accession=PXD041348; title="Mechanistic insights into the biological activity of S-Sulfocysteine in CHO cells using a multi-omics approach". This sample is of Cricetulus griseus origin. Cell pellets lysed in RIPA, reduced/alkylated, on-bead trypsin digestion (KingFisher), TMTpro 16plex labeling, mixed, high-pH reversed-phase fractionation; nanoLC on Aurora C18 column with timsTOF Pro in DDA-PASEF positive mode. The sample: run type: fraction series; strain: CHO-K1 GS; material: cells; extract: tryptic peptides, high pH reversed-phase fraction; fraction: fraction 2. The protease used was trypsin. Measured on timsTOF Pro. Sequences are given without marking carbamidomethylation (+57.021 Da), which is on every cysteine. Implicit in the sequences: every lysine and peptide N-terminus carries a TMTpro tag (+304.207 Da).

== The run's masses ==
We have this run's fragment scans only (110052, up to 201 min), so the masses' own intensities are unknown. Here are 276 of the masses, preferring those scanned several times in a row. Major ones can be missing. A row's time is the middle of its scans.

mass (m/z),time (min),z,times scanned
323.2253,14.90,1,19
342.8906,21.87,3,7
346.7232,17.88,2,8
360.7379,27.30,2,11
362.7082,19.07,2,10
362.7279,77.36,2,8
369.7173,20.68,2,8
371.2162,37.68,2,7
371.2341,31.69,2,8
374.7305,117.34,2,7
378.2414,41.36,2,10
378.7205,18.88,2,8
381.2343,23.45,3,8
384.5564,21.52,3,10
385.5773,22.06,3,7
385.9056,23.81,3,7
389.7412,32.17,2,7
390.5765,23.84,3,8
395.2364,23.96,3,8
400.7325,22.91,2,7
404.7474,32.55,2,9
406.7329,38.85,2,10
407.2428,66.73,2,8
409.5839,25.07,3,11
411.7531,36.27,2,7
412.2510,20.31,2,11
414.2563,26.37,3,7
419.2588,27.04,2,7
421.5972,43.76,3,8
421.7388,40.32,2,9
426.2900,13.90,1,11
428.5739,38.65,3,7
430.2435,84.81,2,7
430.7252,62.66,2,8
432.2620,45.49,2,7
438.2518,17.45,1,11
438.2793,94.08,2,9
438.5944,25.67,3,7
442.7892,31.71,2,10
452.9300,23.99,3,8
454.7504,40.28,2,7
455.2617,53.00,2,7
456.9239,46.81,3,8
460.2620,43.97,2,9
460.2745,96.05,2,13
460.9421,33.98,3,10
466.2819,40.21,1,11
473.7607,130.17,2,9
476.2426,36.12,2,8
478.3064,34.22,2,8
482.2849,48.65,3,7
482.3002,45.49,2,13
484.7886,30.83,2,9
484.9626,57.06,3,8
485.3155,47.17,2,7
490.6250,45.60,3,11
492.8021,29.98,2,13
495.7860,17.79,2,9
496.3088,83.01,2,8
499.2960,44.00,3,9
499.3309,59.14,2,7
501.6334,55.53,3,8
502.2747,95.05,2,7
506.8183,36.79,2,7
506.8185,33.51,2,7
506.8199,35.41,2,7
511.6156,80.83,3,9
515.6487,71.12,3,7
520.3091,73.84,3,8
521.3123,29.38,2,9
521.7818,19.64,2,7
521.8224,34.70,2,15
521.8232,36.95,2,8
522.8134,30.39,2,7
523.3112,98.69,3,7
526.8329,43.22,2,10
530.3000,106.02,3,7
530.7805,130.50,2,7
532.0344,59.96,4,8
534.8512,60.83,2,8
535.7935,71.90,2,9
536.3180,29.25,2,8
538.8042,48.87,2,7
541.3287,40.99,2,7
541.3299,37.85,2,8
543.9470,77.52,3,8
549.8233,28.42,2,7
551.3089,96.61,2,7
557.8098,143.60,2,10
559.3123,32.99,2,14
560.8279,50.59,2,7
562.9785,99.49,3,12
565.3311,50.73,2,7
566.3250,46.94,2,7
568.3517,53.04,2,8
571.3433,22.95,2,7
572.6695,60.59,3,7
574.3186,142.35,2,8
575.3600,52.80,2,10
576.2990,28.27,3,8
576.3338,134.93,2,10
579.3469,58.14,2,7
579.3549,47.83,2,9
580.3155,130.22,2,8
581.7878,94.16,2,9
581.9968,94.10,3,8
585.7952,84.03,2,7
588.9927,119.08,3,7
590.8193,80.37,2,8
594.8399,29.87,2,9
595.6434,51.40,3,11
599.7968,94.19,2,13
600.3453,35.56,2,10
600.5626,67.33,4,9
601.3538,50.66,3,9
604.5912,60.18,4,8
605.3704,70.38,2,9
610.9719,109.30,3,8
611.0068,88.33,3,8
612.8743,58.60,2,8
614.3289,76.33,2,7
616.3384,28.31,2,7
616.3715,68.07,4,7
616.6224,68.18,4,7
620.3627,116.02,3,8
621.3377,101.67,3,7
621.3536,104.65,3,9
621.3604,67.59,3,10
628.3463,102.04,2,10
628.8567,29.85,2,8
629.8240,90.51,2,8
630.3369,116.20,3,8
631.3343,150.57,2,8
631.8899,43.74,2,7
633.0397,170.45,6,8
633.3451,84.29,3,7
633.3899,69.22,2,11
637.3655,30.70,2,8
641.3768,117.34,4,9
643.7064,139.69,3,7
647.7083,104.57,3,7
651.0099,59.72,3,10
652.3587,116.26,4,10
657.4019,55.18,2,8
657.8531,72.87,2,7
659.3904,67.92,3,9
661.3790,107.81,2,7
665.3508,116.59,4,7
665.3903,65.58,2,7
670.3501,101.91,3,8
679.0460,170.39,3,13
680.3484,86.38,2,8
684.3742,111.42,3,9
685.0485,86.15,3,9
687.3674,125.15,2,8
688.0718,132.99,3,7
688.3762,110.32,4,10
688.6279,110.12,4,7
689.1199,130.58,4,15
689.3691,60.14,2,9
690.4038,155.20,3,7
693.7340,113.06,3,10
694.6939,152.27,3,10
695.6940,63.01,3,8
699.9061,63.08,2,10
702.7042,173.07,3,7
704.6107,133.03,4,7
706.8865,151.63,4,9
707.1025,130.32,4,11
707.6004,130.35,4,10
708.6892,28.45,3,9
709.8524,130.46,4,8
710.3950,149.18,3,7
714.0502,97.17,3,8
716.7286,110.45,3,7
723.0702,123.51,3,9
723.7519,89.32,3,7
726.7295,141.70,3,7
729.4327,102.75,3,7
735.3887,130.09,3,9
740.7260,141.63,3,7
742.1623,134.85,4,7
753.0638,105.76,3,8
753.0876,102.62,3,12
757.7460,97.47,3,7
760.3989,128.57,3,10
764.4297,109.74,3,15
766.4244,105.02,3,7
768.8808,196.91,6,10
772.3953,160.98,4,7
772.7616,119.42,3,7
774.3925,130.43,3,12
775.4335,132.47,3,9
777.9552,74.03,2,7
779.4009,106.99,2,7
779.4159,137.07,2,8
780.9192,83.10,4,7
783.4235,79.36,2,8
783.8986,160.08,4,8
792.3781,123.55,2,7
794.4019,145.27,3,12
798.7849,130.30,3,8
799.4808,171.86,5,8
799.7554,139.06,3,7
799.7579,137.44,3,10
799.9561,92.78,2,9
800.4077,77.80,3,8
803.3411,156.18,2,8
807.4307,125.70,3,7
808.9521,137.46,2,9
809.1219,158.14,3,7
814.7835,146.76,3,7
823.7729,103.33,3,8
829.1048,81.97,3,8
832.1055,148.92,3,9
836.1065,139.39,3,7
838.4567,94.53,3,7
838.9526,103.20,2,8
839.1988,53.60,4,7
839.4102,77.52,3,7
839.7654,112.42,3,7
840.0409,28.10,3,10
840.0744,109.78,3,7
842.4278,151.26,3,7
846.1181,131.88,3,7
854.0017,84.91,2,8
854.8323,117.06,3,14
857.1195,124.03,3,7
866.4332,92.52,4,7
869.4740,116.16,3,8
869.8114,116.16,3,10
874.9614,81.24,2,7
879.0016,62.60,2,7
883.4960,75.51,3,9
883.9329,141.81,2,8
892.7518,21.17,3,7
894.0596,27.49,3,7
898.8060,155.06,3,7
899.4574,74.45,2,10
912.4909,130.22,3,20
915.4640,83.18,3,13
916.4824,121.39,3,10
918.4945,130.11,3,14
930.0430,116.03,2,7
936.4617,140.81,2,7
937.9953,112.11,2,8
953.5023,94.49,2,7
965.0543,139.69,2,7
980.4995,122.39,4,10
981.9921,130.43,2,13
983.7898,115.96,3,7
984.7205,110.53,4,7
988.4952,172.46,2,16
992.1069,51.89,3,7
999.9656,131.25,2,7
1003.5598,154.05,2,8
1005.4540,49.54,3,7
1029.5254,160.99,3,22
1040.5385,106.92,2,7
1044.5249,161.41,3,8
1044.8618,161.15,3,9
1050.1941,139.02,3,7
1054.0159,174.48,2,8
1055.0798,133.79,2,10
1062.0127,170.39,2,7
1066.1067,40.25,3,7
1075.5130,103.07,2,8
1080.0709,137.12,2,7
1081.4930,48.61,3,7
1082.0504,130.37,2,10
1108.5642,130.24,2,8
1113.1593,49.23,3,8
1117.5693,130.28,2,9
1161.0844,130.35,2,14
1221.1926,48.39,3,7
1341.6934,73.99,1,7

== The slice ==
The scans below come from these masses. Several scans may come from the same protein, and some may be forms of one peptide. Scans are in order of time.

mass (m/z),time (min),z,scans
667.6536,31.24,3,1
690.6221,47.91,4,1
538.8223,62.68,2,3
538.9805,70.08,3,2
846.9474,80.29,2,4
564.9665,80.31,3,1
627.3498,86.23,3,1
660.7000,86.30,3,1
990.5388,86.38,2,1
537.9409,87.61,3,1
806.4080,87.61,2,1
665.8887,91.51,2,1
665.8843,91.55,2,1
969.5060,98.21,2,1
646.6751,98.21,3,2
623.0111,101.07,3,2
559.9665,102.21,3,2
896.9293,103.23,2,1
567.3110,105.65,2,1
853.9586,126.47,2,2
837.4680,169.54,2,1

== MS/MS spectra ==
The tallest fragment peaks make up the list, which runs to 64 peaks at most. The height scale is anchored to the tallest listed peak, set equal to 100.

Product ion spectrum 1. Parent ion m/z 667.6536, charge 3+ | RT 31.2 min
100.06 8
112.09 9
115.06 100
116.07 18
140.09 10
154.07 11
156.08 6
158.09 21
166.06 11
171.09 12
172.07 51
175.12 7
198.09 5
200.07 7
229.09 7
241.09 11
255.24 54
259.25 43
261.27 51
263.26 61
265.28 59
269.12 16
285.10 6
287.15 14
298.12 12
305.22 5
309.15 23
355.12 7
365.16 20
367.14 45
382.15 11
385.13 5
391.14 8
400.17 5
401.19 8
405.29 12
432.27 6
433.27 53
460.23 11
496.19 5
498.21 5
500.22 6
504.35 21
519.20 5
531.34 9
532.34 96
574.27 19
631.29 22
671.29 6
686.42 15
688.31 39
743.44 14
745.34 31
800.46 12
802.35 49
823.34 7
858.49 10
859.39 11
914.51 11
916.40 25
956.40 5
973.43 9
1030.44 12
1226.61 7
Match: QVPGGGGGGGGGGGGGGGGGGGGGR - near certain, 99%
Protein: Signal recognition particle subunit SRP68 (A0A8C2QNY8)
Annotated peaks: [(112.09, "immonium R-NH3"), (158.09, "y1-NH3"), (175.12, "y1"), (229.09, "int GGGG"), (405.29, "a1"), (433.27, "b1"), (460.23, "y6"), (500.22, "y7-NH3"), (504.35, "a2"), (532.34, "b2"), (574.27, "y8"), (631.29, "y9"), (671.29, "y10-NH3"), (686.42, "b4"), (688.31, "y10"), (743.44, "b5"), (745.34, "y11"), (800.46, "b6"), (802.35, "y12"), (859.39, "y13"), (914.51, "b8"), (916.40, "y14"), (956.40, "y15-NH3"), (973.43, "y15"), (1030.44, "y16")]

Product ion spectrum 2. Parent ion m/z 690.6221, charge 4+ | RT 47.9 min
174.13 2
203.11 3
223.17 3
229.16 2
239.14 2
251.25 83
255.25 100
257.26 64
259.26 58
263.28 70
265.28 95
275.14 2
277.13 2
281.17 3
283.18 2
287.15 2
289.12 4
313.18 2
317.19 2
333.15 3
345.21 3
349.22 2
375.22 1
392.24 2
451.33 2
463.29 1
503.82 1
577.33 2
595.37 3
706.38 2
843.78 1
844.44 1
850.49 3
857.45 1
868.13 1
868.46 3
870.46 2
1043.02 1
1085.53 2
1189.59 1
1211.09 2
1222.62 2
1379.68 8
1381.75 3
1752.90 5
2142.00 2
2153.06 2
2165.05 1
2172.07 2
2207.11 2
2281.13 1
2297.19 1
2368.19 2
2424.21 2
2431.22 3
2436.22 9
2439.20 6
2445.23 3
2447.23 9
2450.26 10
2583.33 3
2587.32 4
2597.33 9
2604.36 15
Match: SAGGEENKENERPSAGSK - very likely, 90%
Protein: Signal recognition particle subunit SRP68 (A0A8C2QNY8)
Annotated peaks: [(392.24, "b1"), (451.33, "y1"), (463.29, "b2"), (577.33, "b4"), (595.37, "y3"), (706.38, "b5"), (850.49, "y6"), (1381.75, "b8"), (2297.19, "y16")]

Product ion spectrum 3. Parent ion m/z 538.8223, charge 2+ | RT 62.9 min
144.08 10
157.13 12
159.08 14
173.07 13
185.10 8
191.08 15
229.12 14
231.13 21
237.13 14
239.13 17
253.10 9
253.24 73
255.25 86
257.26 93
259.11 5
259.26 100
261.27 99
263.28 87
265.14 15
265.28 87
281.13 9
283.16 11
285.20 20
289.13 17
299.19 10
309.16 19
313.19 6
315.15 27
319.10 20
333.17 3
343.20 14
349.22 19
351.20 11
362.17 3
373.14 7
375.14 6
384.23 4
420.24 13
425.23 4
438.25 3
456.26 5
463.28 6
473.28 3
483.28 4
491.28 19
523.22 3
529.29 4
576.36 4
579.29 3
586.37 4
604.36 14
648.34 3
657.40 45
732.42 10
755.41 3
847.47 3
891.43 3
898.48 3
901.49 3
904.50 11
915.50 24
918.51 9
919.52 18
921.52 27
Match: DALQAVR - very likely, 90%
Protein: Signal recognition particle subunit SRP68 (A0A8C2QNY8)
Annotated peaks: [(420.24, "b1"), (456.26, "y4-NH3"), (463.28, "a2"), (473.28, "y4"), (491.28, "b2"), (576.36, "a3"), (586.37, "y5"), (604.36, "b3"), (657.40, "y6"), (732.42, "b4")]

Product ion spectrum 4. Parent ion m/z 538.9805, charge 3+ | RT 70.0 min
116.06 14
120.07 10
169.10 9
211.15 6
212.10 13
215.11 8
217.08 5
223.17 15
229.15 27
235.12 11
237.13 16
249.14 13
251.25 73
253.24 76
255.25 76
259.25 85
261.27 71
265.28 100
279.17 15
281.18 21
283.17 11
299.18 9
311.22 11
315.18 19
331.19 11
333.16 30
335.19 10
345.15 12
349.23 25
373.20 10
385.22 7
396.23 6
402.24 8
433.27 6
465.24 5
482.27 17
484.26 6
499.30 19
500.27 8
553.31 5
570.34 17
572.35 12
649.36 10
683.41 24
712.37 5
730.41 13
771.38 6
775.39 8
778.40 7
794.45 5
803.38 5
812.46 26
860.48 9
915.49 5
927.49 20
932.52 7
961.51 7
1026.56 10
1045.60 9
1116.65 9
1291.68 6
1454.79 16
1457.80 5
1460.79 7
Match: QRVDEIAPNIR - near certain, 99%
Protein: Signal recognition particle subunit SRP68 (A0A8C2QNY8)
Annotated peaks: [(385.22, "y3-NH3"), (402.24, "y3"), (433.27, "b1"), (482.27, "y4-NH3"), (499.30, "y4"), (553.31, "y5-NH3"), (570.34, "y5"), (572.35, "b2-NH3"), (683.41, "y6"), (794.45, "y7-H2O"), (812.46, "y7"), (915.49, "b5-NH3"), (927.49, "y8"), (932.52, "b5"), (1026.56, "y9"), (1045.60, "b6"), (1116.65, "b7")]

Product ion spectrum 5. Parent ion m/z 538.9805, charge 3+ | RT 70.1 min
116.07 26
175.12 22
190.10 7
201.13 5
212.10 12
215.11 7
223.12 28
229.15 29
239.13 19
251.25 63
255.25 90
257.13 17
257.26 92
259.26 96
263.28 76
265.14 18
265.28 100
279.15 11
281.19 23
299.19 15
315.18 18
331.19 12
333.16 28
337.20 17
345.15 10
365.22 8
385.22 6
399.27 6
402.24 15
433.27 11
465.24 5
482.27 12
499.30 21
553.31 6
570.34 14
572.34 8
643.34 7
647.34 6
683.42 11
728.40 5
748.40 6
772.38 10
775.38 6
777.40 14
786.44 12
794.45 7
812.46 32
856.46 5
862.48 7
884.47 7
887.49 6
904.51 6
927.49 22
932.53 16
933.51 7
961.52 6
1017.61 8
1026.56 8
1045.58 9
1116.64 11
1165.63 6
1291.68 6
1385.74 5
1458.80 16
The same precursor as scan 4 and at about the same time. The peaks in common include that scan's b7, y3, y4, y5, y6, y7, y8 and y9.
Match: QRVDEIAPNIR - near certain, 99%
Protein: Signal recognition particle subunit SRP68 (A0A8C2QNY8)
Annotated peaks: [(385.22, "y3-NH3"), (402.24, "y3"), (433.27, "b1"), (482.27, "y4-NH3"), (499.30, "y4"), (553.31, "y5-NH3"), (570.34, "y5"), (572.34, "b2-NH3"), (683.42, "y6"), (786.44, "b4-NH3"), (794.45, "y7-H2O"), (812.46, "y7"), (904.51, "a5"), (927.49, "y8"), (932.53, "b5"), (1017.61, "a6"), (1026.56, "y9"), (1045.58, "b6"), (1116.64, "b7"), (1165.63, "y10-NH3")]

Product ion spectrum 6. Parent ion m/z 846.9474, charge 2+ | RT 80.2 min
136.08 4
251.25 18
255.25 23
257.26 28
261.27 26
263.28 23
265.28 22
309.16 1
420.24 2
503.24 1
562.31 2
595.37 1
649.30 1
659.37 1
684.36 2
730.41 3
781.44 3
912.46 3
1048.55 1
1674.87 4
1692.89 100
Match: DYTLDGESGK - very likely, 90%
Protein: Signal recognition particle subunit SRP68 (A0A8C2QNY8)
Annotated peaks: [(136.08, "immonium Y"), (420.24, "b1"), (595.37, "y3"), (684.36, "b3"), (781.44, "y5"), (912.46, "b5"), (1692.89, "precursor")]

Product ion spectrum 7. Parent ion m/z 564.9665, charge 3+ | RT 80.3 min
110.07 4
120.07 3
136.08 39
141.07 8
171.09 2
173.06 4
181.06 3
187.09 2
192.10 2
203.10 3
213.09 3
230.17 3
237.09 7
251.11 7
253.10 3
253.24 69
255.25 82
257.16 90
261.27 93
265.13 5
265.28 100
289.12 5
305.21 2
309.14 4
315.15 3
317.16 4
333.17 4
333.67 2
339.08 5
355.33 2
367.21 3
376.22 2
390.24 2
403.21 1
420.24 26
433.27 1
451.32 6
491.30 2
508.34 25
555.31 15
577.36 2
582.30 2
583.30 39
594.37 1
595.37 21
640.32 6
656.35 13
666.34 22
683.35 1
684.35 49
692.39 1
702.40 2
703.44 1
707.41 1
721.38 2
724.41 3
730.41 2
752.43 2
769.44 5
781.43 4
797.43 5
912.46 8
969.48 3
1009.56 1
Same neutral mass as scan 6, in a different charge state and at about the same time. Shared peaks include scan 6's b1, b3, b5, y3 and y5.
Match: DYTLDGESGK - near certain, 99%
Protein: Signal recognition particle subunit SRP68 (A0A8C2QNY8)
Annotated peaks: [(136.08, "immonium Y"), (305.21, "whole tag"), (420.24, "b1"), (451.32, "y1"), (508.34, "y2"), (555.31, "a2"), (577.36, "y3-H2O"), (583.30, "b2"), (595.37, "y3"), (656.35, "a3"), (666.34, "b3-H2O"), (684.35, "b3"), (724.41, "y4"), (769.44, "a4"), (781.43, "y5"), (797.43, "b4"), (912.46, "b5"), (969.48, "b6"), (1009.56, "y7")]

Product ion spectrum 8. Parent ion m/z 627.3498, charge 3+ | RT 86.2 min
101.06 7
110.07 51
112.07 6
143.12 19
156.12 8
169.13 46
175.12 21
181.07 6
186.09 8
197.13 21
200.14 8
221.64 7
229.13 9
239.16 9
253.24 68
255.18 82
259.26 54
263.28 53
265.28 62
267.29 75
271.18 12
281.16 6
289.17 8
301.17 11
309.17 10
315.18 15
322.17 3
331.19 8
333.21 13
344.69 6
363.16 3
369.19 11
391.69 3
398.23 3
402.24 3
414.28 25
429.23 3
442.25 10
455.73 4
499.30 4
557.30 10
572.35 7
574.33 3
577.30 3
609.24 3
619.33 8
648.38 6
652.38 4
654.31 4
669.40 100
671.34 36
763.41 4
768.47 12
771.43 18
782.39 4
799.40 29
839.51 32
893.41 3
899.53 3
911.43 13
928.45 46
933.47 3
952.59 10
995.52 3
Match: HDNQEIAVPVANLR - near certain, 99%
Protein: Nucleoplasmin-3 (Npm3, A0A8C2M291)
Annotated peaks: [(110.07, "immonium H"), (175.12, "y1"), (221.64, "b1^2+"), (271.18, "y2-NH3"), (391.69, "b4-NH3^2+"), (402.24, "y3"), (414.28, "a1"), (557.30, "b2"), (572.35, "y5"), (652.38, "y6-NH3"), (654.31, "b3-NH3"), (669.40, "y6"), (671.34, "b3"), (768.47, "y7"), (799.40, "b4"), (839.51, "y8"), (911.43, "b5-NH3"), (928.45, "b5"), (952.59, "y9")]

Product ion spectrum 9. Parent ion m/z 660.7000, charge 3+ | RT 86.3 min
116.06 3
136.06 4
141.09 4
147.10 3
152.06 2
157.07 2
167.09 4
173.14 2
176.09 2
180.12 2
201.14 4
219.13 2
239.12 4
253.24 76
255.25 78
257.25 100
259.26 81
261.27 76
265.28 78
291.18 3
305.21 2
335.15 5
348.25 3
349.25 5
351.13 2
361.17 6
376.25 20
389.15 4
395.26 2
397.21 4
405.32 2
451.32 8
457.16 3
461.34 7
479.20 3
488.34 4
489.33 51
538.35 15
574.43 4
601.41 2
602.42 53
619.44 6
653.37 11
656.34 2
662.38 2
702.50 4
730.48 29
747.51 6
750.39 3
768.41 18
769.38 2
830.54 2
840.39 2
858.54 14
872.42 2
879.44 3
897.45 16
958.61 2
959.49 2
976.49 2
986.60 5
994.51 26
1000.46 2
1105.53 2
Match: ALLQQQPEDDSK - near certain, 99%
Protein: Signal recognition particle subunit SRP68 (A0A8C2QNY8)
Annotated peaks: [(305.21, "whole tag"), (376.25, "b1"), (451.32, "y1"), (457.16, "int PEDD"), (461.34, "a2"), (489.33, "b2"), (538.35, "y2"), (574.43, "a3"), (602.42, "b3"), (653.37, "y3"), (730.48, "b4"), (750.39, "y4-H2O"), (768.41, "y4"), (830.54, "a5"), (858.54, "b5"), (879.44, "y5-H2O"), (897.45, "y5"), (958.61, "a6"), (976.49, "y6-H2O"), (986.60, "b6"), (994.51, "y6"), (1105.53, "y7-NH3")]

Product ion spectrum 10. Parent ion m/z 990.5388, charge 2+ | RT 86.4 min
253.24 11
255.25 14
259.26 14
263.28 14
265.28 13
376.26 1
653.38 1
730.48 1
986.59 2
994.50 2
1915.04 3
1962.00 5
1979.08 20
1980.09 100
Same neutral mass as scan 9, at another charge and at about the same time. Recurring here: scan 9's b4, b6, y3 and y6.
Match: ALLQQQPEDDSK - very likely, 90%
Protein: Signal recognition particle subunit SRP68 (A0A8C2QNY8)
Annotated peaks: [(653.38, "y3"), (730.48, "b4"), (986.59, "b6"), (994.50, "y6"), (1980.09, "precursor")]

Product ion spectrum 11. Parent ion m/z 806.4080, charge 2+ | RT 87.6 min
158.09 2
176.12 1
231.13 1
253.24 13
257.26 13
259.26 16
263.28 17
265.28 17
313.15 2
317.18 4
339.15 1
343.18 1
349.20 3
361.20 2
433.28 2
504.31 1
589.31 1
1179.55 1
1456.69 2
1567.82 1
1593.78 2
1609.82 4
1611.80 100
Match: QAATMSEVEWR - very likely, 90%
Protein: Signal recognition particle subunit SRP68 (A0A8C2QNY8)
Annotated peaks: [(158.09, "y1-NH3"), (361.20, "y2"), (433.28, "b1"), (504.31, "b2"), (589.31, "y4"), (1179.55, "y10"), (1611.80, "precursor")]

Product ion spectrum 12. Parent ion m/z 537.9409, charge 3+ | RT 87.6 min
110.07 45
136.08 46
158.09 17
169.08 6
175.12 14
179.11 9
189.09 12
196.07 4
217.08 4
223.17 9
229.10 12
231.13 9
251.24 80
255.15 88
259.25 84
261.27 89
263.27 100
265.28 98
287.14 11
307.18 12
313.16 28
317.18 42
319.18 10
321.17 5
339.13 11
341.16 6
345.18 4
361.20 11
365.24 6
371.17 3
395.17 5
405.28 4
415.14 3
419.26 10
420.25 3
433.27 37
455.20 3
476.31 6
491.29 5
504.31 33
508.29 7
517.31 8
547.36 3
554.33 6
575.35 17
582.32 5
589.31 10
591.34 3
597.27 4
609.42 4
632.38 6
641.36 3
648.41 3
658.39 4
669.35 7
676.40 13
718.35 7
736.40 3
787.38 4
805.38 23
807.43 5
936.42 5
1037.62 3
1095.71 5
Same neutral mass as scan 11, in a different charge state and at about the same time. Shared peaks include scan 11's b1, b2, y2 and y4.
Match: QAATMSEVEWR - near certain, 99%
Protein: Signal recognition particle subunit SRP68 (A0A8C2QNY8)
Annotated peaks: [(158.09, "y1-NH3"), (175.12, "y1"), (361.20, "y2"), (405.28, "a1"), (433.27, "b1"), (476.31, "a2"), (504.31, "b2"), (547.36, "a3"), (575.35, "b3"), (589.31, "y4"), (658.39, "b4-H2O"), (676.40, "b4"), (718.35, "y5"), (787.38, "y6-H2O"), (805.38, "y6"), (807.43, "b5"), (936.42, "y7")]

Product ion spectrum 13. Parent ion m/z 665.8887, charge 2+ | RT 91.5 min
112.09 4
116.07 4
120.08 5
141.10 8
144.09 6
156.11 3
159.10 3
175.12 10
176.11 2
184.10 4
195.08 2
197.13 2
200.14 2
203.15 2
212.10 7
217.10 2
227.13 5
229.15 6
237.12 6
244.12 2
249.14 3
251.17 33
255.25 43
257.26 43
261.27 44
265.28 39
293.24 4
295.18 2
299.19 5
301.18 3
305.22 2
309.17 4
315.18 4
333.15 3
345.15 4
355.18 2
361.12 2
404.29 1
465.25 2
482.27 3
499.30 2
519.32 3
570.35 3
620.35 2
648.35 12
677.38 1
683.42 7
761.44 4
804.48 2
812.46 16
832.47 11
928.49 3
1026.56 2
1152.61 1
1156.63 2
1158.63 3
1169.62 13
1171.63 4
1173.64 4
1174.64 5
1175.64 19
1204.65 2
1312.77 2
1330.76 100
Against scan 4, this peptide measures about 284.16 Da lighter. Shared peaks include scan 4's y4, y6 and y7. Moved by the same mass: scan 4's b5 to 648.35 (b3 here), b6 to 761.44 (b4 here), b7 to 832.47 (b5 here).
Match: VDEIAPNIR - very likely, 90%
Protein: Signal recognition particle subunit SRP68 (A0A8C2QNY8)
Annotated peaks: [(175.12, "y1"), (305.22, "whole tag"), (404.29, "b1"), (482.27, "y4-NH3"), (499.30, "y4"), (519.32, "b2"), (620.35, "a3"), (648.35, "b3"), (683.42, "y6"), (761.44, "b4"), (804.48, "a5"), (812.46, "y7"), (832.47, "b5"), (1330.76, "precursor")]

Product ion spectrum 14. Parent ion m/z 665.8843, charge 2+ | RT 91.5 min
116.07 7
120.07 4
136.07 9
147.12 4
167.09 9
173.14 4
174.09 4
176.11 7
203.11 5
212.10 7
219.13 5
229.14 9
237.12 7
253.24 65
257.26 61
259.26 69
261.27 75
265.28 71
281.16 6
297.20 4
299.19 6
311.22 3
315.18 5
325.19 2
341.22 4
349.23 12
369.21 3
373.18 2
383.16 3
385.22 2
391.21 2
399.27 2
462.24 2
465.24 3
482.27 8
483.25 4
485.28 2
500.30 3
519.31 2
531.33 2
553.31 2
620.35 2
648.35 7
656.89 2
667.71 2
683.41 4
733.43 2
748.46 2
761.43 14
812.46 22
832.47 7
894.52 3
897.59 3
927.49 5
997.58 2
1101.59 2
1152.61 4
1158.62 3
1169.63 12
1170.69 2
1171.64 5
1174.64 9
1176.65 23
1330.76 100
Same precursor as scan 13 and at about the same time. The peaks in common include that scan's b2, b3, b4, b5, y6 and y7.
Match: VDEIAPNIR - very likely, 90%
Protein: Signal recognition particle subunit SRP68 (A0A8C2QNY8)
Annotated peaks: [(385.22, "y3-NH3"), (482.27, "y4-NH3"), (519.31, "b2"), (553.31, "y5-NH3"), (648.35, "b3"), (683.41, "y6"), (733.43, "a4"), (761.43, "b4"), (812.46, "y7"), (832.47, "b5"), (927.49, "y8"), (1330.76, "precursor")]

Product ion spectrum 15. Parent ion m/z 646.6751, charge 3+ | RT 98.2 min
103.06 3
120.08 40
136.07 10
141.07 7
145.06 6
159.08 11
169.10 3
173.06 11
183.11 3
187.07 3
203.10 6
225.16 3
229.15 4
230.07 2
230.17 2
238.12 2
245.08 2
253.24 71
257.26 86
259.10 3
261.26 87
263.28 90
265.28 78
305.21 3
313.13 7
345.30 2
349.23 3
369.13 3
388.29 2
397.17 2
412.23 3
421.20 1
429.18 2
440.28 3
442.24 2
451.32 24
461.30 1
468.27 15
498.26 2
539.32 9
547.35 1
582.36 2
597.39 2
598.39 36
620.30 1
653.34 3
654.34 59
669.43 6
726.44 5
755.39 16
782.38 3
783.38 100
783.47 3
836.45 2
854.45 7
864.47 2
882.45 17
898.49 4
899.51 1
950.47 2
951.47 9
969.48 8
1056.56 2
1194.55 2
Match: YADEVSADGGAFK - near certain, 99%
Protein: Signal recognition particle subunit SRP68 (A0A8C2QNY8)
Annotated peaks: [(120.08, "immonium F"), (136.07, "immonium Y"), (305.21, "whole tag"), (440.28, "a1"), (451.32, "y1"), (468.27, "b1"), (539.32, "b2"), (598.39, "y2"), (654.34, "b3"), (669.43, "y3"), (726.44, "y4"), (755.39, "a4"), (783.38, "b4"), (783.47, "y5"), (854.45, "a5"), (882.45, "b5"), (898.49, "y6"), (951.47, "b6-H2O"), (969.48, "b6"), (1056.56, "y8"), (1194.55, "b9-H2O")]

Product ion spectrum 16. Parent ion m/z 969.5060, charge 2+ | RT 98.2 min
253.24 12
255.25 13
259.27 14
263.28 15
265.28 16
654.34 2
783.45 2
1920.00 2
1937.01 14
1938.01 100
Match: YADEVSADGGAFK - toss-up, 60%
Protein: Signal recognition particle subunit SRP68 (A0A8C2QNY8), if the peptide is right
Annotated peaks: [(654.34, "b3"), (783.45, "y5"), (1938.01, "precursor")]

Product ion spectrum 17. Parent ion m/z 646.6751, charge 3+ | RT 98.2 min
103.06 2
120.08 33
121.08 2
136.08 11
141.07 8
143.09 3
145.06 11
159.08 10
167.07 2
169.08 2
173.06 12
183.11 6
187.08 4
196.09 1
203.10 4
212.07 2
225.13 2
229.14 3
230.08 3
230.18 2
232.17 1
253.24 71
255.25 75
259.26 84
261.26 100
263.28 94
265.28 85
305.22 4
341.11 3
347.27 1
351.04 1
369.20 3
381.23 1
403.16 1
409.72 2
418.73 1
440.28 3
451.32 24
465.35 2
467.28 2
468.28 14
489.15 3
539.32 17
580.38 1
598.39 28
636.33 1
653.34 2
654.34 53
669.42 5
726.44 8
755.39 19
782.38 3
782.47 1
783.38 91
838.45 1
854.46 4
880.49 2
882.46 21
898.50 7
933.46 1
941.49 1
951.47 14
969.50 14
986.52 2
The same precursor as scan 15 and at about the same time. Shared peaks include scan 15's b4, b5, b6, y1, y2, y3, y4 and y6.
Match: YADEVSADGGAFK - near certain, 99%
Protein: Signal recognition particle subunit SRP68 (A0A8C2QNY8)
Annotated peaks: [(120.08, "immonium F"), (136.08, "immonium Y"), (230.08, "int DGG"), (440.28, "a1"), (451.32, "y1"), (468.28, "b1"), (539.32, "b2"), (580.38, "y2-H2O"), (598.39, "y2"), (636.33, "b3-H2O"), (654.34, "b3"), (669.42, "y3"), (726.44, "y4"), (755.39, "a4"), (783.38, "b4"), (854.46, "a5"), (880.49, "y6-H2O"), (882.46, "b5"), (898.50, "y6"), (941.49, "a6"), (951.47, "b6-H2O"), (969.50, "b6")]

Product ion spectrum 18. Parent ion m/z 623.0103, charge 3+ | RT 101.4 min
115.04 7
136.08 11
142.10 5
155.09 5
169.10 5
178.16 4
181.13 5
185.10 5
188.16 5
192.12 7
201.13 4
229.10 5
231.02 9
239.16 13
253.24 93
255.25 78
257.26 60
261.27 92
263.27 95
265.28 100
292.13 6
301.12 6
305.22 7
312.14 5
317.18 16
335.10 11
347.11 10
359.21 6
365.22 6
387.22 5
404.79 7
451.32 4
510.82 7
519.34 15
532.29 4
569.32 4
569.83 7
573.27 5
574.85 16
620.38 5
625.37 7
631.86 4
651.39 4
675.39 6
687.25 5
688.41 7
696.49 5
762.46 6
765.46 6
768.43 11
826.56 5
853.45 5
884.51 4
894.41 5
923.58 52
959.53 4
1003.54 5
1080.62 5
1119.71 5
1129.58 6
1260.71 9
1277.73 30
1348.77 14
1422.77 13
Match: KADPQEAINCL - likely, 80%
Protein: Alpha-soluble NSF attachment protein isoform X2 (Napa, A0A8C2LIB4), if the peptide is right
Annotated peaks: [(292.13, "y2"), (510.82, "b4^2+"), (573.27, "y5-NH3"), (574.85, "b5^2+"), (923.58, "b3"), (1260.71, "b6-NH3"), (1277.73, "b6"), (1348.77, "b7")]

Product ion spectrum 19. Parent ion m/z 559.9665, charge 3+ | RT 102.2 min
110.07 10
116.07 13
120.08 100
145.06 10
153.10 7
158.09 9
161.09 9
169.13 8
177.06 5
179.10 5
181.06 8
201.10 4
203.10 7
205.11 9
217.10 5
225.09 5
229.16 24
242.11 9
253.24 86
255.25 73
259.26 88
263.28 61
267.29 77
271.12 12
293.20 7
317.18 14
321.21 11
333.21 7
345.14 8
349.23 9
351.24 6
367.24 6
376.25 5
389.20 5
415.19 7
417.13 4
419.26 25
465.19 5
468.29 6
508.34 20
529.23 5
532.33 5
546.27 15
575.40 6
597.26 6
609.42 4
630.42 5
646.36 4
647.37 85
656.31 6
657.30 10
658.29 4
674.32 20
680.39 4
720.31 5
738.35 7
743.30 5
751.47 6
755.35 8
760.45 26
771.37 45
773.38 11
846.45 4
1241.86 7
Match: NIDLFPQNQER - near certain, 99%
Protein: Solute carrier family 12 member 7 isoform X3 (Slc12a7, A0A8C2M7G0)
Annotated peaks: [(120.08, "immonium F"), (158.09, "y1-NH3"), (415.19, "y3-NH3"), (419.26, "b1"), (529.23, "y4-NH3"), (532.33, "b2"), (546.27, "y4"), (647.37, "b3"), (656.31, "y5-H2O"), (657.30, "y5-NH3"), (674.32, "y5"), (760.45, "b4"), (771.37, "y6")]

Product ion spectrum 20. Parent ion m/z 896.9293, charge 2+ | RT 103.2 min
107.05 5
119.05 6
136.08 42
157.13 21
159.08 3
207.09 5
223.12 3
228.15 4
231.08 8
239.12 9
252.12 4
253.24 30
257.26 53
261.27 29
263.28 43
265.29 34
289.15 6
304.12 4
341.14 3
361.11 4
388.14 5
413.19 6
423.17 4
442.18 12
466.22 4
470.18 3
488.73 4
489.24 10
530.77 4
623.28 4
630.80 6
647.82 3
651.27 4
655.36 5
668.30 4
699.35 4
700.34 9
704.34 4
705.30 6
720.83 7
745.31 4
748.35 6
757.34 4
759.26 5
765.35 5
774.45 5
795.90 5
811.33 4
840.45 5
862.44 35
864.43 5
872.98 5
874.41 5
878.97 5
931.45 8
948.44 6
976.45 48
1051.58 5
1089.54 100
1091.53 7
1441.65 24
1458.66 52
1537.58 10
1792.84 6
Match: not identified

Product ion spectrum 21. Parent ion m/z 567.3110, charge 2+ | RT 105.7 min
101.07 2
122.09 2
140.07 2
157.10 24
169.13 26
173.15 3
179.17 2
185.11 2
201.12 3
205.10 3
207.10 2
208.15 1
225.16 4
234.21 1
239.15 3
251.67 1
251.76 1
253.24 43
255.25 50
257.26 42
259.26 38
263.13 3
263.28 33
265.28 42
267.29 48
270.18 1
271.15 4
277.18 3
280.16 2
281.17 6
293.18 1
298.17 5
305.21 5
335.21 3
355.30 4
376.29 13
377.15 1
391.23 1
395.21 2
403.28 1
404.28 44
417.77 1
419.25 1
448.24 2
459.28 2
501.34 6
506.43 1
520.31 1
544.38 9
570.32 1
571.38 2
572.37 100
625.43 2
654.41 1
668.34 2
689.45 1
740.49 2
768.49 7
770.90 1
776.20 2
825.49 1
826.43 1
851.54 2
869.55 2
Match: VPAPVTMD - very likely, 90%
Protein: Nucleoplasmin-3 (Npm3, A0A8C2M291)
Annotated peaks: [(376.29, "a1"), (404.28, "b1"), (501.34, "b2"), (544.38, "a3"), (572.37, "b3"), (768.49, "b5"), (851.54, "b6-H2O"), (869.55, "b6")]

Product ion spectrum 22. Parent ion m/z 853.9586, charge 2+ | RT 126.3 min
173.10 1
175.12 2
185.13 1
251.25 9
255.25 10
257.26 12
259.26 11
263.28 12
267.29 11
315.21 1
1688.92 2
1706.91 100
Match: QAEAMALLAEAER - toss-up, 60%
Protein: Alpha-soluble NSF attachment protein isoform X2 (Napa, A0A8C2LIB4), if the peptide is right
Annotated peaks: [(175.12, "y1"), (1706.91, "precursor")]

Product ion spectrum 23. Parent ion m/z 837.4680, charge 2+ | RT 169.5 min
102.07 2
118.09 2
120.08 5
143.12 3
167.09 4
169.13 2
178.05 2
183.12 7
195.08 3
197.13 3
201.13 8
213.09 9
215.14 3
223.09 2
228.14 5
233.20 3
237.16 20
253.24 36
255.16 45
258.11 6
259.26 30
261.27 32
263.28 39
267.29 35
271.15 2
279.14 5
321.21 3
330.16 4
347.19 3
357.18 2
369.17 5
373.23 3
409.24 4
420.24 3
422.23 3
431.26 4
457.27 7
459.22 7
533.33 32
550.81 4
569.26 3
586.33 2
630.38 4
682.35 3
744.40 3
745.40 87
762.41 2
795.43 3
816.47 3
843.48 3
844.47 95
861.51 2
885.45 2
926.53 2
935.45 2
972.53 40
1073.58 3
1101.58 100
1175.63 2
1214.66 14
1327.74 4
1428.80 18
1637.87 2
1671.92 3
Match: DLPDVQELITQV - near certain, 99%
Protein: Signal recognition particle subunit SRP68 (A0A8C2QNY8)
Annotated peaks: [(118.09, "y1"), (213.09, "int PD"), (228.14, "y2-H2O"), (258.11, "int QE"), (330.16, "y3-NH3"), (347.19, "y3"), (357.18, "int VQE"), (420.24, "b1"), (457.27, "int ELIT"), (533.33, "b2"), (569.26, "int PDVQE"), (630.38, "b3"), (745.40, "b4"), (816.47, "a5"), (844.47, "b5"), (972.53, "b6"), (1073.58, "a7"), (1101.58, "b7"), (1214.66, "b8"), (1327.74, "b9"), (1428.80, "b10")]

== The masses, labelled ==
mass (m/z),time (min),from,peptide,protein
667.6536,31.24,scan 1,QVPGGGGGGGGGGGGGGGGGGGGGR,Signal recognition particle subunit SRP68 (A0A8C2QNY8)
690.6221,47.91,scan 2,SAGGEENKENERPSAGSK,Signal recognition particle subunit SRP68 (A0A8C2QNY8)
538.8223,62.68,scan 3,DALQAVR,Signal recognition particle subunit SRP68 (A0A8C2QNY8)
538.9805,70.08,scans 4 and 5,QRVDEIAPNIR,Signal recognition particle subunit SRP68 (A0A8C2QNY8)
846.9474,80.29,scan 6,DYTLDGESGK,Signal recognition particle subunit SRP68 (A0A8C2QNY8)
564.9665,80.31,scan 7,DYTLDGESGK,Signal recognition particle subunit SRP68 (A0A8C2QNY8)
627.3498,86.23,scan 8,HDNQEIAVPVANLR,Npm3
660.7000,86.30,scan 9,ALLQQQPEDDSK,Signal recognition particle subunit SRP68 (A0A8C2QNY8)
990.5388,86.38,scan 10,ALLQQQPEDDSK,Signal recognition particle subunit SRP68 (A0A8C2QNY8)
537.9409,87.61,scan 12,QAATMSEVEWR,Signal recognition particle subunit SRP68 (A0A8C2QNY8)
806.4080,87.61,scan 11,QAATMSEVEWR,Signal recognition particle subunit SRP68 (A0A8C2QNY8)
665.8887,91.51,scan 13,VDEIAPNIR,Signal recognition particle subunit SRP68 (A0A8C2QNY8)
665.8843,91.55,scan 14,VDEIAPNIR,Signal recognition particle subunit SRP68 (A0A8C2QNY8)
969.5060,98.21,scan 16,YADEVSADGGAFK (uncertain),"Signal recognition particle subunit SRP68 (A0A8C2QNY8), if the peptide is right"
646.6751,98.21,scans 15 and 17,YADEVSADGGAFK,Signal recognition particle subunit SRP68 (A0A8C2QNY8)
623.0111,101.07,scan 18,KADPQEAINCL (uncertain),"Napa, if the peptide is right"
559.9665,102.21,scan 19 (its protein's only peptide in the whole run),NIDLFPQNQER,Slc12a7 (rests on one peptide)
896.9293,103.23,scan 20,unknown,-
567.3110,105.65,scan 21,VPAPVTMD,Npm3
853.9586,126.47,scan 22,QAEAMALLAEAER (uncertain),"Napa, if the peptide is right"
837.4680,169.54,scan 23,DLPDVQELITQV,Signal recognition particle subunit SRP68 (A0A8C2QNY8)

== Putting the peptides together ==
- Scans 1, 2, 3, 4, 5, 6, 7, 9, 10, 11, 12, 13, 14, 15, 17 and 23: 10 peptides of Signal recognition particle subunit SRP68 (A0A8C2QNY8). These scans cover residues 6-48, 234-244, 288-298, 345-351, 362-371, 404-415, 491-503 and 508-519 of its 625 residues. Scan 16 may belong here too.
- Scans 8 and 21: 2 peptides of Nucleoplasmin-3 (Npm3, A0A8C2M291). These scans cover residues 28-35 and 89-102 of its 175 residues.